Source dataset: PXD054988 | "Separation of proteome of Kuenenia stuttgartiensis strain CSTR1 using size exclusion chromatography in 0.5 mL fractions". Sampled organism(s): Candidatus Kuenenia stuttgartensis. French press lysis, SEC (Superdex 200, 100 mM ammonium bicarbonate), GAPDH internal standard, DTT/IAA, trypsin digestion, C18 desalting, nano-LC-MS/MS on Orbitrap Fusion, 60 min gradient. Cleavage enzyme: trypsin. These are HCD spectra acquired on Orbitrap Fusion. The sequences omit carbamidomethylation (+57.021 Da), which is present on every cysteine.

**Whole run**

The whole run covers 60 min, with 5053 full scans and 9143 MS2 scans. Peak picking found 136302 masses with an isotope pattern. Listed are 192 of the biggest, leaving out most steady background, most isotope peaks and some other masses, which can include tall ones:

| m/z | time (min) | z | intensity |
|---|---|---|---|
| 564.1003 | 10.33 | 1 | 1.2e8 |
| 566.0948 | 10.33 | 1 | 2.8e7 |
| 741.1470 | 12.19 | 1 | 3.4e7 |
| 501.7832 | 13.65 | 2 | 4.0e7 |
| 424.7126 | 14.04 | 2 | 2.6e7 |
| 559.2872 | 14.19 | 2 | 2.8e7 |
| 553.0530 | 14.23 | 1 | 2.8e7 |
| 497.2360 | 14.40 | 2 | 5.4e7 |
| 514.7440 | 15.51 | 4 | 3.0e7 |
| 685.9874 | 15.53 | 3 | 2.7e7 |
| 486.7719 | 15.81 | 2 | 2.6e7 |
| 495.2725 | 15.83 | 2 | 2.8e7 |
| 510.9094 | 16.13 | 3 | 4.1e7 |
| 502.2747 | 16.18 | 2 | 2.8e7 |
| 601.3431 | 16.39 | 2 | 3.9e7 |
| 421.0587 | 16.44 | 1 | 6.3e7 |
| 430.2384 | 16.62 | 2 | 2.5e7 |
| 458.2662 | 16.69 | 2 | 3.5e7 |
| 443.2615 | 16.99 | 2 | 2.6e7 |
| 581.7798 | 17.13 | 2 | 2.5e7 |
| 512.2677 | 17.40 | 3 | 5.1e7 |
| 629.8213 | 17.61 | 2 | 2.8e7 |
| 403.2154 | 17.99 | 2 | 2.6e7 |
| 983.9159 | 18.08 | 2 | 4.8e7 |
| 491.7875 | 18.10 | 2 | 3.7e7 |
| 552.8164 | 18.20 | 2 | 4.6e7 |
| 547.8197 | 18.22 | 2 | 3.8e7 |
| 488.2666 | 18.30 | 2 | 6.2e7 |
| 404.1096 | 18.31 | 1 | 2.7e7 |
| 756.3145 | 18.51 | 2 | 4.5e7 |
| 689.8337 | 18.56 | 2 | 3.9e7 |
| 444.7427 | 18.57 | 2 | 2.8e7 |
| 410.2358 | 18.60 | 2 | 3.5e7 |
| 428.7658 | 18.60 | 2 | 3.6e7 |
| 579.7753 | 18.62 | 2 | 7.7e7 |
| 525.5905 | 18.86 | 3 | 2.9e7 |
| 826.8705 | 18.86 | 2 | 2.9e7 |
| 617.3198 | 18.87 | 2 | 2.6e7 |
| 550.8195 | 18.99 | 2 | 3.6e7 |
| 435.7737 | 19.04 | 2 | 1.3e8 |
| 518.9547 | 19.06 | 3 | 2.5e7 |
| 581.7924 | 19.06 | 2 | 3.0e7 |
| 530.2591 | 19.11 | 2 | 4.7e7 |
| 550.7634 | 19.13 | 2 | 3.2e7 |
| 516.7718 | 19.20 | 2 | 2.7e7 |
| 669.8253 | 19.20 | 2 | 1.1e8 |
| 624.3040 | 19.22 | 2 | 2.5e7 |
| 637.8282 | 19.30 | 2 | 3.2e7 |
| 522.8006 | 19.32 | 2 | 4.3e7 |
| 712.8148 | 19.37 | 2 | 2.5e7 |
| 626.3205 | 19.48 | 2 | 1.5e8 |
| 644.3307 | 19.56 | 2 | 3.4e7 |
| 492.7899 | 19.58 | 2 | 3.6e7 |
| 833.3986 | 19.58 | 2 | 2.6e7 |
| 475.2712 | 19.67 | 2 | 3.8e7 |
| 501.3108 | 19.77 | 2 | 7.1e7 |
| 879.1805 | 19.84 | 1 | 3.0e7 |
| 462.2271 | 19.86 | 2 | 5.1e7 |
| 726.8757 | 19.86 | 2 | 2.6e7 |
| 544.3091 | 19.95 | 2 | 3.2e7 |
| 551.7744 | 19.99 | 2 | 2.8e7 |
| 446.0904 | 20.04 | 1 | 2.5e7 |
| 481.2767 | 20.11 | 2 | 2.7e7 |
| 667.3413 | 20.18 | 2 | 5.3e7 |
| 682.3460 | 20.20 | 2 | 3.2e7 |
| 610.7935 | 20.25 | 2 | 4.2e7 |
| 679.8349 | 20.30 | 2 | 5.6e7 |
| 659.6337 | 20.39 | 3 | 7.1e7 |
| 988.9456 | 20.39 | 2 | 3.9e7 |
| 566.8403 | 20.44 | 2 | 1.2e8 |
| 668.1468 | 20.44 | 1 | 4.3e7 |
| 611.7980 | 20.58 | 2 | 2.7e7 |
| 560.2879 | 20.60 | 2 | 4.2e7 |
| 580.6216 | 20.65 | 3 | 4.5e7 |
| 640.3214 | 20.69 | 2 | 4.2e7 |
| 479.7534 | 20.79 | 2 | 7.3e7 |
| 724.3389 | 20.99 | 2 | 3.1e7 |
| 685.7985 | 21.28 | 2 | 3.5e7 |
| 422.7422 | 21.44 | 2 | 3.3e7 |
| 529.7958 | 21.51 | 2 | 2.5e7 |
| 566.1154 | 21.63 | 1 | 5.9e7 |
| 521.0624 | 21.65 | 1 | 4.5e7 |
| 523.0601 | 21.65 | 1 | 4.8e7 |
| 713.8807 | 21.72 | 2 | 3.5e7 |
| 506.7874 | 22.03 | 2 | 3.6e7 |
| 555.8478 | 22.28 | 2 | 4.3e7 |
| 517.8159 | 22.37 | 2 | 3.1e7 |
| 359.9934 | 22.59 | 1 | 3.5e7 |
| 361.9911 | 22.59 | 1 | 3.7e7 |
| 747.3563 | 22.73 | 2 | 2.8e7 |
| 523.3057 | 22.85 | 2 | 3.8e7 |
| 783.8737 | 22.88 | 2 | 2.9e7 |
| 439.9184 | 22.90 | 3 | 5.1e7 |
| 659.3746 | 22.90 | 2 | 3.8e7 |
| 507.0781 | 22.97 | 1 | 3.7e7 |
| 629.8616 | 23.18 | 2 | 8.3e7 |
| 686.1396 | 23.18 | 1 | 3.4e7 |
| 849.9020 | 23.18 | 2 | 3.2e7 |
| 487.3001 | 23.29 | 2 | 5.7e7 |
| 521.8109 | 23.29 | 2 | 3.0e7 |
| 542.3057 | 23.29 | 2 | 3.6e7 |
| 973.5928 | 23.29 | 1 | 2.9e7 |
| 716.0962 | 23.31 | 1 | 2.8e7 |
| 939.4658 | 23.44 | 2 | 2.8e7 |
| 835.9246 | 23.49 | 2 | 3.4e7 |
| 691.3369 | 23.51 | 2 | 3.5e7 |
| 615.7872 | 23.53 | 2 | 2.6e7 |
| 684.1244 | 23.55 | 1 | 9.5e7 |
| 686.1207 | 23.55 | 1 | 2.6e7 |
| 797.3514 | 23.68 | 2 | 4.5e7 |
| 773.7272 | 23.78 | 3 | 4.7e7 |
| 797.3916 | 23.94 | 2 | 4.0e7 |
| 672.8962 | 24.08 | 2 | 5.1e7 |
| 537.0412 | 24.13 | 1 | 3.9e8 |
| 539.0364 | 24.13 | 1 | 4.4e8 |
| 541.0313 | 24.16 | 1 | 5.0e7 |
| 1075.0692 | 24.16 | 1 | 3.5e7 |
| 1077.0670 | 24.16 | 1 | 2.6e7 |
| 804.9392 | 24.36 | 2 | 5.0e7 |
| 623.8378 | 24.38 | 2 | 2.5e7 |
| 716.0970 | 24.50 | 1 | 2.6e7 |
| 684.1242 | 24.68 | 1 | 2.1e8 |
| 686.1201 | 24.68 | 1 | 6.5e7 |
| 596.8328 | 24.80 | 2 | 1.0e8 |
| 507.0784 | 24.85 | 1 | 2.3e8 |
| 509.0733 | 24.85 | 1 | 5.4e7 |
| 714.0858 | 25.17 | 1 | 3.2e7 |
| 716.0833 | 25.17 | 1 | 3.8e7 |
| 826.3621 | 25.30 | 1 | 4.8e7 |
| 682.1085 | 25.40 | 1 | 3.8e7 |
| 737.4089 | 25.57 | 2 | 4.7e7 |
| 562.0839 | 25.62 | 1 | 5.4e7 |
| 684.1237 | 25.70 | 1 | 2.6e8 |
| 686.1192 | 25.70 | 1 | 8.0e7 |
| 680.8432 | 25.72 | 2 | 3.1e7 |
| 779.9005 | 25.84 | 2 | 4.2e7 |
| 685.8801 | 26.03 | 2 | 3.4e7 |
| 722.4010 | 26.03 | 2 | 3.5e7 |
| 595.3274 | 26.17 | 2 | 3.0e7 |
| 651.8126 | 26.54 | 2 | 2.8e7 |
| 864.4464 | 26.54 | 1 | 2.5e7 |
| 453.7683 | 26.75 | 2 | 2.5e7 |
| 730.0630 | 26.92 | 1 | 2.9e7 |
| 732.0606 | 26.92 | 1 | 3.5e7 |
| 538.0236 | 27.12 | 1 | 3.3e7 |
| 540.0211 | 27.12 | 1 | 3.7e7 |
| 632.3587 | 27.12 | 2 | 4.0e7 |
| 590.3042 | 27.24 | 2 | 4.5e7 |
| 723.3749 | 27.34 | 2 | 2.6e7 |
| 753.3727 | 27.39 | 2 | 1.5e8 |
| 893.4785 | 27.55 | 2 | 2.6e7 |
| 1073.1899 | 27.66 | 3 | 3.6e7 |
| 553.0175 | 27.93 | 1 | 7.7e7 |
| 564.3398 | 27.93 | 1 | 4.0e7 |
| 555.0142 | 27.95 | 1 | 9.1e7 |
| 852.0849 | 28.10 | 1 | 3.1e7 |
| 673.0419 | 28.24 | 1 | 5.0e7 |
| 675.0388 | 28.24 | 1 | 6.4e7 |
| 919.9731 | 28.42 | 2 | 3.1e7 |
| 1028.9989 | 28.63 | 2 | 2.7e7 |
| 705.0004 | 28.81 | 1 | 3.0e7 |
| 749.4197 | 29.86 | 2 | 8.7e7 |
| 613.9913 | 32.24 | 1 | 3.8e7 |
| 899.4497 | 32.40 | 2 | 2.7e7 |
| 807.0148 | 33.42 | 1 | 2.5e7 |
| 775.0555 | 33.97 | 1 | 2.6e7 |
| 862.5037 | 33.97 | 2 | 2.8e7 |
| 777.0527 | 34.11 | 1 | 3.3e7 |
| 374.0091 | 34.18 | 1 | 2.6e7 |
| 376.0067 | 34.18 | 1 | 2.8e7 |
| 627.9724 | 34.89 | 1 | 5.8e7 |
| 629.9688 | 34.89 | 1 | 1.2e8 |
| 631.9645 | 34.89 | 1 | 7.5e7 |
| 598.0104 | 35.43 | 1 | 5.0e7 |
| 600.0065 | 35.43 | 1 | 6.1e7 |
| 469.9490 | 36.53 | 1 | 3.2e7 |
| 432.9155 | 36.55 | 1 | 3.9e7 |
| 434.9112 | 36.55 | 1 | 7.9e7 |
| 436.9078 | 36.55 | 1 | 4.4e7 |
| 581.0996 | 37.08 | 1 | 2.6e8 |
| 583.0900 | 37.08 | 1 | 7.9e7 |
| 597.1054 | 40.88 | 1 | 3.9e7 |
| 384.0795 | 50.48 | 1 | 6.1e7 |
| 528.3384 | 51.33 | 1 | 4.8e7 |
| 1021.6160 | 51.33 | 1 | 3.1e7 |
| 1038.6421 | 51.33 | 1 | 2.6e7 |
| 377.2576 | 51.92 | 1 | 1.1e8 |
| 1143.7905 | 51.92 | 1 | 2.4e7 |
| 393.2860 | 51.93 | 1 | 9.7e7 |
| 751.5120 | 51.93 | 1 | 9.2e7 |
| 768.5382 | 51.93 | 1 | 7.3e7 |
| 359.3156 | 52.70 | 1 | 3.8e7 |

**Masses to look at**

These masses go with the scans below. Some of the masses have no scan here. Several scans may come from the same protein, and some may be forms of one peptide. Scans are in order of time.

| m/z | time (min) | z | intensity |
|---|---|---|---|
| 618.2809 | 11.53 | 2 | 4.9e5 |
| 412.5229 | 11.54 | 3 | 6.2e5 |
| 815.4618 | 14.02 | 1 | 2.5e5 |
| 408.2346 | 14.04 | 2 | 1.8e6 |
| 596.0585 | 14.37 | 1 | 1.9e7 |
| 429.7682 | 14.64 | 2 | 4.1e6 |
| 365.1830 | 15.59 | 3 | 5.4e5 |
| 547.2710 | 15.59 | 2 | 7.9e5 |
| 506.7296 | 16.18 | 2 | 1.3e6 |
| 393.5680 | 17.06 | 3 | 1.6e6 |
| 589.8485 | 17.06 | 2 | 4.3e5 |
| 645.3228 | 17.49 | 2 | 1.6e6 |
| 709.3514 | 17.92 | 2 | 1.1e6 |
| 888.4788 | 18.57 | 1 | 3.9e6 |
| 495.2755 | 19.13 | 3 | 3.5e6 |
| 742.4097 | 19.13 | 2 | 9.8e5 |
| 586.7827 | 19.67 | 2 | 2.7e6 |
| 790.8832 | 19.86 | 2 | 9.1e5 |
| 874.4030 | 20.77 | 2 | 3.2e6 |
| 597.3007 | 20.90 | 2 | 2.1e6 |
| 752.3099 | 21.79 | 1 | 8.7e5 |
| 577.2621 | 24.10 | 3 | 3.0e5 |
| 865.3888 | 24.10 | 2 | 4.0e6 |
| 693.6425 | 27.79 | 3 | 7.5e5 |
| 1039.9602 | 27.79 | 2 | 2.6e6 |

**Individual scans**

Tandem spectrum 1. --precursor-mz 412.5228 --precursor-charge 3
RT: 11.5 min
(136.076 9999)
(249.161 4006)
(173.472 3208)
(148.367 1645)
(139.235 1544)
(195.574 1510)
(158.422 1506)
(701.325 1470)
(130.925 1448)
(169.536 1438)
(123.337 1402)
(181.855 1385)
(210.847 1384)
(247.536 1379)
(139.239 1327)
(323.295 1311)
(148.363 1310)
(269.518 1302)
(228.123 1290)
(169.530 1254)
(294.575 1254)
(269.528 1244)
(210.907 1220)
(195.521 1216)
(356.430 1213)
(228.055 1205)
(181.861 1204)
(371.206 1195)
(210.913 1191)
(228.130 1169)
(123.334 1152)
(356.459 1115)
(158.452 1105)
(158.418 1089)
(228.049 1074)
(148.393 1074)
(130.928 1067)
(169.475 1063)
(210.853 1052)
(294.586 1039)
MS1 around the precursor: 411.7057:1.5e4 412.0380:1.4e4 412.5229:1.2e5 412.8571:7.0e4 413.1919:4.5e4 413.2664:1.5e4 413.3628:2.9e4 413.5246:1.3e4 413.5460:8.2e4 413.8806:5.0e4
Fragment ions: 136.076 [Y immonium] | 249.161 [a2] | 371.206 [y3] | 701.325 [y6]
Best hit: YIEETNDHSK
Est. probability: 60%
Alternatives: something unlisted (40%)
From: Sulfatase-modifying factor enzyme-like domain-containing protein (KsCSTR_29550, A0A6G7GSK6, Kuenenia stuttgartiensis), if the peptide is right

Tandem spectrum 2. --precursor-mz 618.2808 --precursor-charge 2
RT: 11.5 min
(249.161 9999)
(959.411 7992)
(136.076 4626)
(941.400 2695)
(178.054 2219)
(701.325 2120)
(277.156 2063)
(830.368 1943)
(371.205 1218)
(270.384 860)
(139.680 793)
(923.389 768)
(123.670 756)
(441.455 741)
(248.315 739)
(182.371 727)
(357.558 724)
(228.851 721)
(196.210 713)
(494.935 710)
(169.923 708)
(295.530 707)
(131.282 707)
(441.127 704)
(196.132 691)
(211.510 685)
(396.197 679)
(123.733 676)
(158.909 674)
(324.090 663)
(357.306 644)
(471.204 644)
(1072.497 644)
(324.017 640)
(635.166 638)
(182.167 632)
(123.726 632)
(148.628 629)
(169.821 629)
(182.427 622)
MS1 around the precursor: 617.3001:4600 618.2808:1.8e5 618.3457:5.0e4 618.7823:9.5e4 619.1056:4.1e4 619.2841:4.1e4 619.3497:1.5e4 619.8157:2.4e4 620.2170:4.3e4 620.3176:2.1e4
Fragment ions: 136.076 [Y immonium] | 249.161 [a2] | 277.156 [b2] | 371.205 [y3] | 471.204 [y8-H2O^2] | 701.325 [y6] | 830.368 [y7] | 941.400 [y8-H2O] | 959.411 [y8] | 1072.497 [y9]
Best hit: YIEETNDHSK
Est. probability: 99%
Alternatives: nothing close
From: Sulfatase-modifying factor enzyme-like domain-containing protein (KsCSTR_29550, A0A6G7GSK6, Kuenenia stuttgartiensis)

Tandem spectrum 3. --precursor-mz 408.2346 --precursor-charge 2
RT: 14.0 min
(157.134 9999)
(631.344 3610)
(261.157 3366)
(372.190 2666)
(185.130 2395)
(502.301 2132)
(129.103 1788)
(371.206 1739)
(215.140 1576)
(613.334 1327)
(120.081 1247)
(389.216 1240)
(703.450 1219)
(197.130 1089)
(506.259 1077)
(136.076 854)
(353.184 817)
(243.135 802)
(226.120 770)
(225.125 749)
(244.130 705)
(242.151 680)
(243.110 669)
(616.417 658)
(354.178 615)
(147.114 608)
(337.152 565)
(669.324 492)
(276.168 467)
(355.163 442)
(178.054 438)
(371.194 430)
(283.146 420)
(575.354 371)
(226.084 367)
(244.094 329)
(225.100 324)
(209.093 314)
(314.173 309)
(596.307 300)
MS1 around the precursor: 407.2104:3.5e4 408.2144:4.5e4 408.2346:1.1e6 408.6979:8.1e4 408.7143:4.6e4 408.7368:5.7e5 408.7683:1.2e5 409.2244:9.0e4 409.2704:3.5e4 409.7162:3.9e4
Fragment ions: 129.103 [y1-H2O] | 147.114 [y1] | 157.134 [a2] | 185.130 [b2] | 215.140 [int(LE-CO)] | 225.125 [int(LE-H2O)] | 242.151 [int(IQ)] | 243.110 [int(QN)] | 243.135 [int(LE)] | 244.130 [y2-NH3] | 261.157 [y2] | 314.173 [b3] | 353.184 [int(EIQ-H2O)] | 371.194 [int(EIQ)] | 371.206 [y3-H2O] | 372.190 [y3-NH3] | 389.216 [y3] | 502.301 [y4] | 613.334 [y5-H2O] | 631.344 [y5]
Best hit: ALEIQNK
Est. probability: 99%
Alternatives: nothing close
From: Sulfatase-modifying factor enzyme-like domain-containing protein (KsCSTR_29550, A0A6G7GSK6, Kuenenia stuttgartiensis)

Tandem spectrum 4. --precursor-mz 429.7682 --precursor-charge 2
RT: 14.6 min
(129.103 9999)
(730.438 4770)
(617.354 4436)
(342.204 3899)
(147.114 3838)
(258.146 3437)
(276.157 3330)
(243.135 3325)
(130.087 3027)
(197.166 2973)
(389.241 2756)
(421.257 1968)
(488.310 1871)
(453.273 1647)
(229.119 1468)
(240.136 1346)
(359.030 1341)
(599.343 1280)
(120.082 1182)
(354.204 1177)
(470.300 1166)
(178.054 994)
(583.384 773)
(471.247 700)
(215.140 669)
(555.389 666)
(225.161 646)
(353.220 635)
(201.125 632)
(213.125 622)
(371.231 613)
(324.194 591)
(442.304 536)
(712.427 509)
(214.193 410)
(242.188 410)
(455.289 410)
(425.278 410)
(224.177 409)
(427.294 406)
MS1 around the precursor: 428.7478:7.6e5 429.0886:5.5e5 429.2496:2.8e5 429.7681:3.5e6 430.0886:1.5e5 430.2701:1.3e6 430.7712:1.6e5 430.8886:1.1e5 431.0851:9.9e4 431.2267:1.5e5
Fragment ions: 129.103 [y1-H2O] | 130.087 [y1-NH3] | 147.114 [y1] | 201.125 [int(EV-CO)] | 214.193 [a2] | 215.140 [int(IE-CO)] | 224.177 [b2-H2O] | 225.161 [b2-NH3] | 229.119 [int(EV)] | 242.188 [b2] | 243.135 [int(IE)] | 258.146 [y2-H2O] | 276.157 [y2] | 324.194 [int(IEV-H2O)] | 342.204 [int(IEV)] | 353.220 [b3-H2O] | 354.204 [b3-NH3] | 371.231 [b3] | 389.241 [y3] | 421.257 [p-NH3^2] | 442.304 [a4] | 453.273 [b4-NH3] | 455.289 [int(IEVI)] | 470.300 [b4] | 471.247 [int(EVIE)] | 488.310 [y4] | 555.389 [a5] | 583.384 [b5] | 599.343 [y5-H2O] | 617.354 [y5] | 712.427 [b6] | 730.438 [y6]
Best hit: KIEVIEK
Est. probability: 99%
Alternatives: nothing close
From: Sulfatase-modifying factor enzyme-like domain-containing protein (KsCSTR_29550, A0A6G7GSK6, Kuenenia stuttgartiensis)

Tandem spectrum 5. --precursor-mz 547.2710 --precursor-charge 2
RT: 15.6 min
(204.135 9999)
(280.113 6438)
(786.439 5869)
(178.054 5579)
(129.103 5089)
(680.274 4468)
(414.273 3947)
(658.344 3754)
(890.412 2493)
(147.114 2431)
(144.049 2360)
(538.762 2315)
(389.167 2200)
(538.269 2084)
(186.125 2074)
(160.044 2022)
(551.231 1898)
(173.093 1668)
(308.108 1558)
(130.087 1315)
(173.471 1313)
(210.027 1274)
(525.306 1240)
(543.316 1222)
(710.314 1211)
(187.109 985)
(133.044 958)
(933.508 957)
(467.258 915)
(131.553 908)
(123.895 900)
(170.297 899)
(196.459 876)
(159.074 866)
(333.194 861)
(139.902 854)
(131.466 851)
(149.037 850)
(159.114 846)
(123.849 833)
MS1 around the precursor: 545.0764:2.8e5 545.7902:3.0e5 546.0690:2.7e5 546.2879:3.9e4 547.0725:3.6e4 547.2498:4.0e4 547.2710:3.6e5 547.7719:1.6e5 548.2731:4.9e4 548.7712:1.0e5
Fragment ions: 129.103 [y1-H2O] | 130.087 [y1-NH3] | 133.044 [a1] | 147.114 [y1] | 186.125 [y2-H2O] | 187.109 [y2-NH3] | 204.135 [y2] | 280.113 [a2] | 308.108 [b2] | 389.167 [b6^2] | 414.273 [y4] | 467.258 [y8^2] | 525.306 [y5-H2O] | 538.269 [p-H2O^2] | 538.762 [p-NH3^2] | 543.316 [y5] | 551.231 [b4] | 658.344 [y6] | 680.274 [b5] | 786.439 [y7] | 890.412 [b7] | 933.508 [y8]
Best hit: CFKDEPIGK
Est. probability: 99%
Alternatives: nothing close
From: Sulfatase-modifying factor enzyme-like domain-containing protein (KsCSTR_29550, A0A6G7GSK6, Kuenenia stuttgartiensis)

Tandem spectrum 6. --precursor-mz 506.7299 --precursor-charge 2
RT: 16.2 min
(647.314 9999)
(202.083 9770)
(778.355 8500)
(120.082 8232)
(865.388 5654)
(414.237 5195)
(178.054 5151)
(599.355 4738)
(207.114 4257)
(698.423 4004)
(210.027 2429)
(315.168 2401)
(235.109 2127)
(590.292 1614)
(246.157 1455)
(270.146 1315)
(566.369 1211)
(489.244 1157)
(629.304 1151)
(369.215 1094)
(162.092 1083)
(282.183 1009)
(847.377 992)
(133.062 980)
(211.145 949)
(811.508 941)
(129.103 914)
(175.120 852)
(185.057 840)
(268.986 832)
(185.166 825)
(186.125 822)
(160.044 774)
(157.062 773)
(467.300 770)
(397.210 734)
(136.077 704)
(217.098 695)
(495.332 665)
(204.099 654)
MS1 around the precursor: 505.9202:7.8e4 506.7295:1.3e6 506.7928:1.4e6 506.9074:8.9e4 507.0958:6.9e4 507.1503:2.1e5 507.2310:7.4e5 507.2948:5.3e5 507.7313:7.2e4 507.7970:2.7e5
Fragment ions: 120.082 [F immonium] | 175.120 [y1] | 207.114 [a2] | 217.098 [b2-H2O] | 235.109 [b2] | 246.157 [y2] | 489.244 [y4] | 590.292 [y5] | 629.304 [y6-H2O] | 647.314 [y6] | 778.355 [y7] | 847.377 [y8-H2O] | 865.388 [y8]
Best hit: FSMGTNEAR
Est. probability: 99%
Alternatives: nothing close
From: Sulfatase-modifying factor enzyme-like domain-containing protein (KsCSTR_29550, A0A6G7GSK6, Kuenenia stuttgartiensis)

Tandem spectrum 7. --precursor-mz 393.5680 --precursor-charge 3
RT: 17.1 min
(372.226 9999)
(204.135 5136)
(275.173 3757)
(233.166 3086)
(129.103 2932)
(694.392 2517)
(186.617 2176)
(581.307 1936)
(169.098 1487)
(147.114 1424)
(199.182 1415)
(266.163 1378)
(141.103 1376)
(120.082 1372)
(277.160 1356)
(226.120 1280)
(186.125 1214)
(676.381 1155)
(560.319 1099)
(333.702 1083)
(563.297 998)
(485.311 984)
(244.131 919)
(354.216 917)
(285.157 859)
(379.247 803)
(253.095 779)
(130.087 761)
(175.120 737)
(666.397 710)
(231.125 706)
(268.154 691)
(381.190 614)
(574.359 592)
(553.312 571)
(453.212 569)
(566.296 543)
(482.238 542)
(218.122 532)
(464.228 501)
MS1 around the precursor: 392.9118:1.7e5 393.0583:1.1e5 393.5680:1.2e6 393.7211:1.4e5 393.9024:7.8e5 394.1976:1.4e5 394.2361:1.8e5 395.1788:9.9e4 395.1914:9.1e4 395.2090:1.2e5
Fragment ions: 129.103 [y1-H2O] | 130.087 [y1-NH3] | 141.103 [int(PA-CO)] | 147.114 [y1] | 169.098 [int(PA)] | 186.125 [y2-H2O] | 186.617 [y4^2] | 204.135 [y2] | 226.120 [int(PAG)] | 253.095 [int(HD)] | 266.163 [b2] | 275.173 [y3] | 354.216 [y4-H2O] | 372.226 [y4] | 381.190 [b3] | 453.212 [int(HDTV)] | 464.228 [b4-H2O] | 482.238 [b4] | 485.311 [y5] | 553.312 [a5] | 563.297 [b5-H2O] | 581.307 [b5] | 666.397 [a6] | 676.381 [b6-H2O] | 694.392 [b6]
Best hit: KHDTVLIPAGK
Est. probability: 99%
Alternatives: nothing close
From: Sulfatase-modifying factor enzyme-like domain-containing protein (KsCSTR_29550, A0A6G7GSK6, Kuenenia stuttgartiensis)

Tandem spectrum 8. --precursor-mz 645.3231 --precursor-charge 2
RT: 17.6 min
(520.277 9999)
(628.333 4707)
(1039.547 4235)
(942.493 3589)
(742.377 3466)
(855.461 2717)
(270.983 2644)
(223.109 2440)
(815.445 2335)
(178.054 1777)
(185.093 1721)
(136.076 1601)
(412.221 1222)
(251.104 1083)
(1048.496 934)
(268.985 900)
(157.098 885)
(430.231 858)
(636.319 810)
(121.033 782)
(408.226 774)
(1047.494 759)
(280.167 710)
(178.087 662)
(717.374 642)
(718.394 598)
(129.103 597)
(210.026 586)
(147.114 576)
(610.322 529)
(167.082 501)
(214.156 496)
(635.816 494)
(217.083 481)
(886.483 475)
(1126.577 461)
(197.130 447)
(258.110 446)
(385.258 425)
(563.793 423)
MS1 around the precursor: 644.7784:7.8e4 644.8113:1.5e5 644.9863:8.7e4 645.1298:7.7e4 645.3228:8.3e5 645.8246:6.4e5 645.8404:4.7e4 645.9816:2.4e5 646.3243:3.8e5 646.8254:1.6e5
Fragment ions: 129.103 [y1-H2O] | 136.076 [Y immonium] | 147.114 [y1] | 157.098 [int(SP-CO)] | 167.082 [int(SP-H2O)] | 185.093 [int(SP)] | 223.109 [a2] | 251.104 [b2] | 412.221 [y4-H2O] | 430.231 [y4] | 520.277 [y10^2] | 563.793 [y11^2] | 610.322 [y6-H2O] | 628.333 [y6] | 636.319 [p-H2O^2] | 742.377 [y7] | 855.461 [y8] | 942.493 [y9] | 1039.547 [y10] | 1126.577 [y11]
Best hit: YSPSINPTGPEK
Est. probability: 99%
Alternatives: nothing close
From: Sulfatase-modifying factor enzyme-like domain-containing protein (KsCSTR_29550, A0A6G7GSK6, Kuenenia stuttgartiensis)

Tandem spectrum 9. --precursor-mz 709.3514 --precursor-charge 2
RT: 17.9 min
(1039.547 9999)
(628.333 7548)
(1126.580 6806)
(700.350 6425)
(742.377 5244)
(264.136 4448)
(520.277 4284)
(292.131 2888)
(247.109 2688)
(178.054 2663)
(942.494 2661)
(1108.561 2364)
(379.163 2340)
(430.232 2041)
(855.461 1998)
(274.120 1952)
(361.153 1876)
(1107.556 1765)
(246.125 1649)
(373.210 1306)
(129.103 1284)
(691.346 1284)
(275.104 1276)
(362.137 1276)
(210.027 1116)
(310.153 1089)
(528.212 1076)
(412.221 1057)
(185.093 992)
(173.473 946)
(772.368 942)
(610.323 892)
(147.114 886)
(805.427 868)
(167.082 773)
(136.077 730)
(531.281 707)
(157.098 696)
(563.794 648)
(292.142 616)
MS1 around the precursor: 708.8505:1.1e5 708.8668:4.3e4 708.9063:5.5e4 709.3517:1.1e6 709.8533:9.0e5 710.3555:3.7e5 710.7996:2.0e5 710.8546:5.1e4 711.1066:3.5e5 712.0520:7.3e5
Relative to scan 8, this peptide measures about 128.06 Da heavier. Recurring here: that scan's y6, y7, y8, y9, y10, y10^2, y11 and y11^2. Moved by the same mass: scan 8's b2 to 379.163 (b3 here).
Fragment ions: 129.103 [y1-H2O] | 136.077 [Y immonium] | 147.114 [y1] | 157.098 [int(SP-CO)] | 167.082 [int(SP-H2O)] | 185.093 [int(SP)] | 264.136 [a2] | 274.120 [b2-H2O] | 275.104 [b2-NH3] | 292.131 [b2] | 361.153 [b3-H2O] | 362.137 [b3-NH3] | 373.210 [y3] | 379.163 [b3] | 412.221 [y4-H2O] | 430.232 [y4] | 520.277 [y10^2] | 531.281 [y5] | 563.794 [y11^2] | 610.323 [y6-H2O] | 628.333 [y6] | 700.350 [p-H2O^2] | 742.377 [y7] | 772.368 [b7-H2O] | 855.461 [y8] | 942.494 [y9] | 1039.547 [y10] | 1108.561 [y11-H2O] | 1126.580 [y11]
Best hit: QYSPSINPTGPEK
Est. probability: 99%
Alternatives: nothing close
From: Sulfatase-modifying factor enzyme-like domain-containing protein (KsCSTR_29550, A0A6G7GSK6, Kuenenia stuttgartiensis)

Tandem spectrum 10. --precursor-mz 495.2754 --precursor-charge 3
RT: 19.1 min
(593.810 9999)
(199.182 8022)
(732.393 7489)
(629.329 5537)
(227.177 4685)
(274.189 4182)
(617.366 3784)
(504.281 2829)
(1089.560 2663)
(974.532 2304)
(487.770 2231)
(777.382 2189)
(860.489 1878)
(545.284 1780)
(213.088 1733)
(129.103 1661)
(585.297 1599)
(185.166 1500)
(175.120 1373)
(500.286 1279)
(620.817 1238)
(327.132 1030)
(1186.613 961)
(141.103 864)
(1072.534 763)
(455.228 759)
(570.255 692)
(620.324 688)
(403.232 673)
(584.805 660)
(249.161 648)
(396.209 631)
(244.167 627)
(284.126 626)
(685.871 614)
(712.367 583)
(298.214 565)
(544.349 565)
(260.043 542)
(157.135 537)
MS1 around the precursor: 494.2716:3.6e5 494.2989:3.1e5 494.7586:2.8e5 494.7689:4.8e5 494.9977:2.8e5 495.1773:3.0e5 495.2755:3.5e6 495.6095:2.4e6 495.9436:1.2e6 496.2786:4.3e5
Fragment ions: 175.120 [y1] | 199.182 [a2] | 213.088 [int(PD)] | 227.177 [b2] | 274.189 [y2] | 284.126 [int(APD)] | 298.214 [b3] | 327.132 [int(PDN)] | 396.209 [y10^3] | 403.232 [y3] | 455.228 [int(PDNK)] | 487.770 [y8^2] | 504.281 [y4] | 545.284 [y9^2] | 570.255 [int(PDNKD)] | 584.805 [y10-H2O^2] | 585.297 [y10-NH3^2] | 593.810 [y10^2] | 617.366 [y5] | 620.324 [y11-H2O^2] | 620.817 [y11-NH3^2] | 629.329 [y11^2] | 685.871 [y12^2] | 732.393 [y6] | 860.489 [y7] | 974.532 [y8] | 1072.534 [y9-NH3] | 1089.560 [y9] | 1186.613 [y10]
Best hit: ILAPDNKDITEVR
Est. probability: 99%
Alternatives: nothing close
From: Sulfatase-modifying factor enzyme-like domain-containing protein (KsCSTR_29550, A0A6G7GSK6, Kuenenia stuttgartiensis)

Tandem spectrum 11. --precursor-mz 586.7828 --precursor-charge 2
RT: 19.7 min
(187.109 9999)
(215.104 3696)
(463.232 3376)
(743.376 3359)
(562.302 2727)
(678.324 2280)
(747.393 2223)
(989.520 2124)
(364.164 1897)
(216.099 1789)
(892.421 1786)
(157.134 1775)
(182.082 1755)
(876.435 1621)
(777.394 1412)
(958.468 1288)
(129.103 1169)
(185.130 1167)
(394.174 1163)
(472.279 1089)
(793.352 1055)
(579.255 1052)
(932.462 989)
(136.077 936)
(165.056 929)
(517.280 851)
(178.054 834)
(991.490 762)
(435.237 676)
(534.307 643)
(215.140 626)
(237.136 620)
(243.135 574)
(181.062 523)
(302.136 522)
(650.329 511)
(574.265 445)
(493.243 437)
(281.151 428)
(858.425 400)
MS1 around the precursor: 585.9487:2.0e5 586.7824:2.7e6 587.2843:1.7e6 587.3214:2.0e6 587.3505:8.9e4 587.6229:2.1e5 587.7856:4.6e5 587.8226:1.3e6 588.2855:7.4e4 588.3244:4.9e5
Fragment ions: 136.077 [Y immonium] | 182.082 [y1] | 187.109 [a2] | 215.104 [b2] | 216.099 [int(SQ)] | 237.136 [int(HV)] | 281.151 [y2] | 302.136 [b3] | 364.164 [int(PEH)] | 463.232 [int(PEHV)] | 517.280 [y4] | 562.302 [int(PEHVV)] | 743.376 [y6] | 793.352 [b7] | 892.421 [b8] | 958.468 [y8] | 991.490 [b9]
Best hit: DVSQPEHVVY
Est. probability: 99%
Alternatives: nothing close
From: Sulfatase-modifying factor enzyme-like domain-containing protein (KsCSTR_29550, A0A6G7GSK6, Kuenenia stuttgartiensis)

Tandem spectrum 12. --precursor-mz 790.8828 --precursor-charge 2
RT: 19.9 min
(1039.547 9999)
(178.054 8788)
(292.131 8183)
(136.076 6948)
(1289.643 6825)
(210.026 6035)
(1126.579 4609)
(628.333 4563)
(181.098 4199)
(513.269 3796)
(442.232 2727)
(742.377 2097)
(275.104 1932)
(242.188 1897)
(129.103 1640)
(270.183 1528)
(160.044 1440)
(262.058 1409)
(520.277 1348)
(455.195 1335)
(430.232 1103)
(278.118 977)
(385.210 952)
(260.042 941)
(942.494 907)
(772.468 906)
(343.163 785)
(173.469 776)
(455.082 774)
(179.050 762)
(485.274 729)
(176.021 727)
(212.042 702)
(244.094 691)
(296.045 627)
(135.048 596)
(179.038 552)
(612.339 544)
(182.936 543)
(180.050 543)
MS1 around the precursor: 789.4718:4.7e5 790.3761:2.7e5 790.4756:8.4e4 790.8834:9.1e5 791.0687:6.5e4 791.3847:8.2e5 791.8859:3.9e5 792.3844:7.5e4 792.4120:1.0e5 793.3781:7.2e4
Against scan 9, this peptide measures about 163.06 Da heavier. Recurring here: that scan's y4, y6, y7, y9, y10, y10^2 and y11. Shifted by that mass: that scan's b2 to 455.195 (b3 here).
Fragment ions: 129.103 [y1-H2O] | 136.076 [Y immonium] | 275.104 [b2-NH3] | 292.131 [b2] | 385.210 [int(SPSI)] | 430.232 [y4] | 455.195 [b3] | 513.269 [y5-H2O] | 520.277 [y10^2] | 628.333 [y6] | 742.377 [y7] | 942.494 [y9] | 1039.547 [y10] | 1126.579 [y11] | 1289.643 [y12]
Best hit: YQYSPSINPTGPEK
Est. probability: 99%
Alternatives: nothing close
From: Sulfatase-modifying factor enzyme-like domain-containing protein (KsCSTR_29550, A0A6G7GSK6, Kuenenia stuttgartiensis)

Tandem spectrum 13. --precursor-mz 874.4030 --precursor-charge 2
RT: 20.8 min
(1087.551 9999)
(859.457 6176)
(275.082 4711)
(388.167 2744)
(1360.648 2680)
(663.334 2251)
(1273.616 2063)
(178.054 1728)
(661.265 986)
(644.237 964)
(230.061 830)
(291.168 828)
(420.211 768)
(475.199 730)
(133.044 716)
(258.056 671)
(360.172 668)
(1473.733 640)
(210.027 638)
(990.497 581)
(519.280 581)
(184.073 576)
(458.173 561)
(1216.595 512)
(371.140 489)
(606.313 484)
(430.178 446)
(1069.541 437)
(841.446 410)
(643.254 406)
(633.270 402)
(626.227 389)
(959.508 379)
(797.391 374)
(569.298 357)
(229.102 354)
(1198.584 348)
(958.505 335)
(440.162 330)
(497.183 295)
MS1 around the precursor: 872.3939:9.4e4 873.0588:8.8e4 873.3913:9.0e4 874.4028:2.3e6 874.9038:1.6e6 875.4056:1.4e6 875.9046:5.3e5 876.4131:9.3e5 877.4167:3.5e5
Fragment ions: 133.044 [a1] | 229.102 [int(PM)] | 258.056 [b2-NH3] | 275.082 [b2] | 291.168 [y3] | 360.172 [a3] | 371.140 [b3-NH3] | 388.167 [b3] | 420.211 [y4] | 458.173 [b4-NH3] | 475.199 [b4] | 519.280 [y5] | 569.298 [int(PVGSVE)] | 606.313 [y6] | 633.270 [a6] | 643.254 [b6-H2O] | 644.237 [b6-NH3] | 661.265 [b6] | 663.334 [y7] | 841.446 [y9-H2O] | 859.457 [y9] | 990.497 [y10] | 1069.541 [y11-H2O] | 1087.551 [y11] | 1198.584 [y12-H2O] | 1216.595 [y12] | 1273.616 [y13] | 1360.648 [y14] | 1473.733 [y15]
Best hit: CNLSGEPMPVGSVESGK
Est. probability: 99%
Alternatives: nothing close
From: Sulfatase-modifying factor enzyme-like domain-containing protein (KsCSTR_29550, A0A6G7GSK6, Kuenenia stuttgartiensis)

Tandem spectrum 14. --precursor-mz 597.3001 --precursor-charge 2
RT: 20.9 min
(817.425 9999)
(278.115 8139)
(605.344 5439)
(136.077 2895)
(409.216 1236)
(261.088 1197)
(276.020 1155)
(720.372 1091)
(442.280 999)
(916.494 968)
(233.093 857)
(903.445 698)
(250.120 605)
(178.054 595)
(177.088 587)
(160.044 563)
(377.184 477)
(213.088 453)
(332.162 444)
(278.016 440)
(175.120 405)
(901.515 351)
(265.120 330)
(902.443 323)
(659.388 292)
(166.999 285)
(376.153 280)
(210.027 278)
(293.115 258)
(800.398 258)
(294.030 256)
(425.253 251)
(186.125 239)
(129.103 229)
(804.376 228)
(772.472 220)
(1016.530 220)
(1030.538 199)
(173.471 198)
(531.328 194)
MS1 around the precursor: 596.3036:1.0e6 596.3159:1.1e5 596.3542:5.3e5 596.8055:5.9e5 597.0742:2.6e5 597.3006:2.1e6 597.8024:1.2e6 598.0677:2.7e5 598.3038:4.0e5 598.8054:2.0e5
Fragment ions: 136.077 [Y immonium] | 175.120 [y1] | 213.088 [int(PD)] | 250.120 [a2] | 261.088 [b2-NH3] | 278.115 [b2] | 376.153 [int(PDY)] | 377.184 [b3] | 409.216 [y7^2] | 425.253 [y4-NH3] | 442.280 [y4] | 605.344 [y5] | 720.372 [y6] | 800.398 [y7-NH3] | 817.425 [y7] | 916.494 [y8] | 1030.538 [y9]
Best hit: YNVPDYPVAR
Est. probability: 99%
Alternatives: nothing close
From: Sulfatase-modifying factor enzyme-like domain-containing protein (KsCSTR_29550, A0A6G7GSK6, Kuenenia stuttgartiensis)

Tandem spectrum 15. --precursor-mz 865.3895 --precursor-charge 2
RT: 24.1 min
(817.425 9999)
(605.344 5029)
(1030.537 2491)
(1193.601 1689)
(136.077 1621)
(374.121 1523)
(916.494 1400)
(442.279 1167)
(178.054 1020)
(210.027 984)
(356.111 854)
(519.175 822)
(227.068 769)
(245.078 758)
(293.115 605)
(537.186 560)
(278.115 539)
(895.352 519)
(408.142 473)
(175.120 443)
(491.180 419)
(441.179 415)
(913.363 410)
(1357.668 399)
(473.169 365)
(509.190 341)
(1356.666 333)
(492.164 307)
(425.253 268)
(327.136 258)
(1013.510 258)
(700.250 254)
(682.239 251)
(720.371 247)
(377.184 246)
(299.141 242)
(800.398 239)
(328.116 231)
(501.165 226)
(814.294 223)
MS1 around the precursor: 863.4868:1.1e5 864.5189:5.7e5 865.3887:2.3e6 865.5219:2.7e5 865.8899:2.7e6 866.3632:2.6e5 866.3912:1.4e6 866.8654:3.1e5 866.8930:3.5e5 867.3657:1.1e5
Relative to scan 14, this peptide measures about 536.18 Da heavier. The peaks in common include scan 14's y1, y4, y5, y6, y7, y8 and y9. Shifted by that mass: that scan's b2 to 814.294 (b6 here), b3 to 913.363 (b7 here).
Fragment ions: 136.077 [Y immonium] | 175.120 [y1] | 227.068 [b2-H2O] | 245.078 [b2] | 278.115 [int(YN)] | 293.115 [int(EY)] | 299.141 [int(YY-CO)] | 327.136 [int(YY)] | 356.111 [b3-H2O] | 374.121 [b3] | 377.184 [int(YNV)] | 408.142 [int(DEY)] | 425.253 [y4-NH3] | 441.179 [int(YYN)] | 442.279 [y4] | 509.190 [a4] | 519.175 [b4-H2O] | 537.186 [b4] | 605.344 [y5] | 682.239 [b5-H2O] | 700.250 [b5] | 720.371 [y6] | 800.398 [y7-NH3] | 814.294 [b6] | 817.425 [y7] | 895.352 [b7-H2O] | 913.363 [b7] | 916.494 [y8] | 1013.510 [y9-NH3] | 1030.537 [y9] | 1193.601 [y10] | 1356.666 [y11] | 1357.668 [y11+i]
Best hit: EDEYYNVPDYPVAR
Est. probability: 99%
Alternatives: nothing close
From: Sulfatase-modifying factor enzyme-like domain-containing protein (KsCSTR_29550, A0A6G7GSK6, Kuenenia stuttgartiensis)

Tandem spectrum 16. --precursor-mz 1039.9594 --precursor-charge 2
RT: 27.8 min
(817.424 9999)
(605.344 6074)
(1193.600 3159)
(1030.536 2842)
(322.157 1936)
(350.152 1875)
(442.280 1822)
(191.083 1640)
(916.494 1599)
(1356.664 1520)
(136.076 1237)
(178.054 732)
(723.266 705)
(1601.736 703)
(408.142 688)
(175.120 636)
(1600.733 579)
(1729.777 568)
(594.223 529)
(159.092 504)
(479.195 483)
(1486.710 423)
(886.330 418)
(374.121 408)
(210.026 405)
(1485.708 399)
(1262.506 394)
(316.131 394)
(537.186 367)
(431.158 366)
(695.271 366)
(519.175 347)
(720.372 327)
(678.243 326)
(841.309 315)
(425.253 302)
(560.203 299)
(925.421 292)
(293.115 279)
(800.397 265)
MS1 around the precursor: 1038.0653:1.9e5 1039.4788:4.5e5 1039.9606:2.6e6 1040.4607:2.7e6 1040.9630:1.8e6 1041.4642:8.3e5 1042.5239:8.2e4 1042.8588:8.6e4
Compared with scan 15, this peptide measures about 349.14 Da heavier. Recurring here: that scan's y4, y5, y6, y7, y8, y9, y10 and y11. Shifted by that mass: that scan's b2 to 594.223 (b4 here), b3 to 723.266 (b5 here), b4 to 886.330 (b6 here), b7 to 1262.506 (b9 here).
Fragment ions: 136.076 [Y immonium] | 159.092 [W immonium] | 175.120 [y1] | 293.115 [int(EY)] | 316.131 [int(WE)] | 322.157 [a2] | 350.152 [b2] | 374.121 [int(EDE)] | 408.142 [int(DEY)] | 425.253 [y4-NH3] | 431.158 [int(WED)] | 442.280 [y4] | 479.195 [b3] | 537.186 [int(EDEY)] | 560.203 [int(WEDE)] | 594.223 [b4] | 605.344 [y5] | 695.271 [a5] | 720.372 [y6] | 723.266 [b5] | 800.397 [y7-NH3] | 817.424 [y7] | 886.330 [b6] | 916.494 [y8] | 1030.536 [y9] | 1193.600 [y10] | 1262.506 [b9] | 1356.664 [y11] | 1485.708 [y12] | 1486.710 [y12+i] | 1600.733 [y13] | 1601.736 [y13+i] | 1729.777 [y14]
Best hit: YWEDEYYNVPDYPVAR
Est. probability: 99%
Alternatives: nothing close
From: Sulfatase-modifying factor enzyme-like domain-containing protein (KsCSTR_29550, A0A6G7GSK6, Kuenenia stuttgartiensis)

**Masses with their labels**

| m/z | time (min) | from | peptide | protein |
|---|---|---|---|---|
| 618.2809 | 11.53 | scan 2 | YIEETNDHSK | Sulfatase-modifying factor enzyme-like domain-containing protein (A0A6G7GSK6) |
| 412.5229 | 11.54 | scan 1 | YIEETNDHSK (uncertain) | Sulfatase-modifying factor enzyme-like domain-containing protein (A0A6G7GSK6), if the peptide is right |
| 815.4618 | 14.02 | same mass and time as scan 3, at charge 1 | ALEIQNK | Sulfatase-modifying factor enzyme-like domain-containing protein (A0A6G7GSK6) |
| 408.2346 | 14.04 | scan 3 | ALEIQNK | Sulfatase-modifying factor enzyme-like domain-containing protein (A0A6G7GSK6) |
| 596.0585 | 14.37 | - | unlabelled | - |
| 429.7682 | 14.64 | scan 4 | KIEVIEK | Sulfatase-modifying factor enzyme-like domain-containing protein (A0A6G7GSK6) |
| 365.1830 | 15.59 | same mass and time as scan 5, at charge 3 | CFKDEPIGK | Sulfatase-modifying factor enzyme-like domain-containing protein (A0A6G7GSK6) |
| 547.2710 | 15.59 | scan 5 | CFKDEPIGK | Sulfatase-modifying factor enzyme-like domain-containing protein (A0A6G7GSK6) |
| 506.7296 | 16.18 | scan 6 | FSMGTNEAR | Sulfatase-modifying factor enzyme-like domain-containing protein (A0A6G7GSK6) |
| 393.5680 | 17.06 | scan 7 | KHDTVLIPAGK | Sulfatase-modifying factor enzyme-like domain-containing protein (A0A6G7GSK6) |
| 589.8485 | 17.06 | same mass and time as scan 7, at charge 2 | KHDTVLIPAGK | Sulfatase-modifying factor enzyme-like domain-containing protein (A0A6G7GSK6) |
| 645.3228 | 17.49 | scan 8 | YSPSINPTGPEK | Sulfatase-modifying factor enzyme-like domain-containing protein (A0A6G7GSK6) |
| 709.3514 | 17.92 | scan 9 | QYSPSINPTGPEK | Sulfatase-modifying factor enzyme-like domain-containing protein (A0A6G7GSK6) |
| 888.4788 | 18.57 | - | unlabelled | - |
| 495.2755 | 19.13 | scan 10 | ILAPDNKDITEVR | Sulfatase-modifying factor enzyme-like domain-containing protein (A0A6G7GSK6) |
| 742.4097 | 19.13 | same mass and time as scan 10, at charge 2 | ILAPDNKDITEVR | Sulfatase-modifying factor enzyme-like domain-containing protein (A0A6G7GSK6) |
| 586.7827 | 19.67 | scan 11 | DVSQPEHVVY | Sulfatase-modifying factor enzyme-like domain-containing protein (A0A6G7GSK6) |
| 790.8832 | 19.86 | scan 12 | YQYSPSINPTGPEK | Sulfatase-modifying factor enzyme-like domain-containing protein (A0A6G7GSK6) |
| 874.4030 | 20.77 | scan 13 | CNLSGEPMPVGSVESGK | Sulfatase-modifying factor enzyme-like domain-containing protein (A0A6G7GSK6) |
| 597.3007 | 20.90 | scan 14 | YNVPDYPVAR | Sulfatase-modifying factor enzyme-like domain-containing protein (A0A6G7GSK6) |
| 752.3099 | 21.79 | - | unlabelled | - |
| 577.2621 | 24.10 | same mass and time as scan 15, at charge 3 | EDEYYNVPDYPVAR | Sulfatase-modifying factor enzyme-like domain-containing protein (A0A6G7GSK6) |
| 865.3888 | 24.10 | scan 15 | EDEYYNVPDYPVAR | Sulfatase-modifying factor enzyme-like domain-containing protein (A0A6G7GSK6) |
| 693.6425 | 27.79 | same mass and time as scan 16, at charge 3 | YWEDEYYNVPDYPVAR | Sulfatase-modifying factor enzyme-like domain-containing protein (A0A6G7GSK6) |
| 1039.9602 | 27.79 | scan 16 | YWEDEYYNVPDYPVAR | Sulfatase-modifying factor enzyme-like domain-containing protein (A0A6G7GSK6) |

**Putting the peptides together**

- Scans 2, 3, 4, 5, 6, 7, 8, 9, 10, 11, 12, 13, 14, 15 and 16: 15 peptides of Sulfatase-modifying factor enzyme-like domain-containing protein (KsCSTR_29550, A0A6G7GSK6, Kuenenia stuttgartiensis). These scans cover residues 190-202, 215-221, 232-268, 290-308, 314-329, 375-391 and 416-429 of its 476 residues. Scan 1 may belong here too.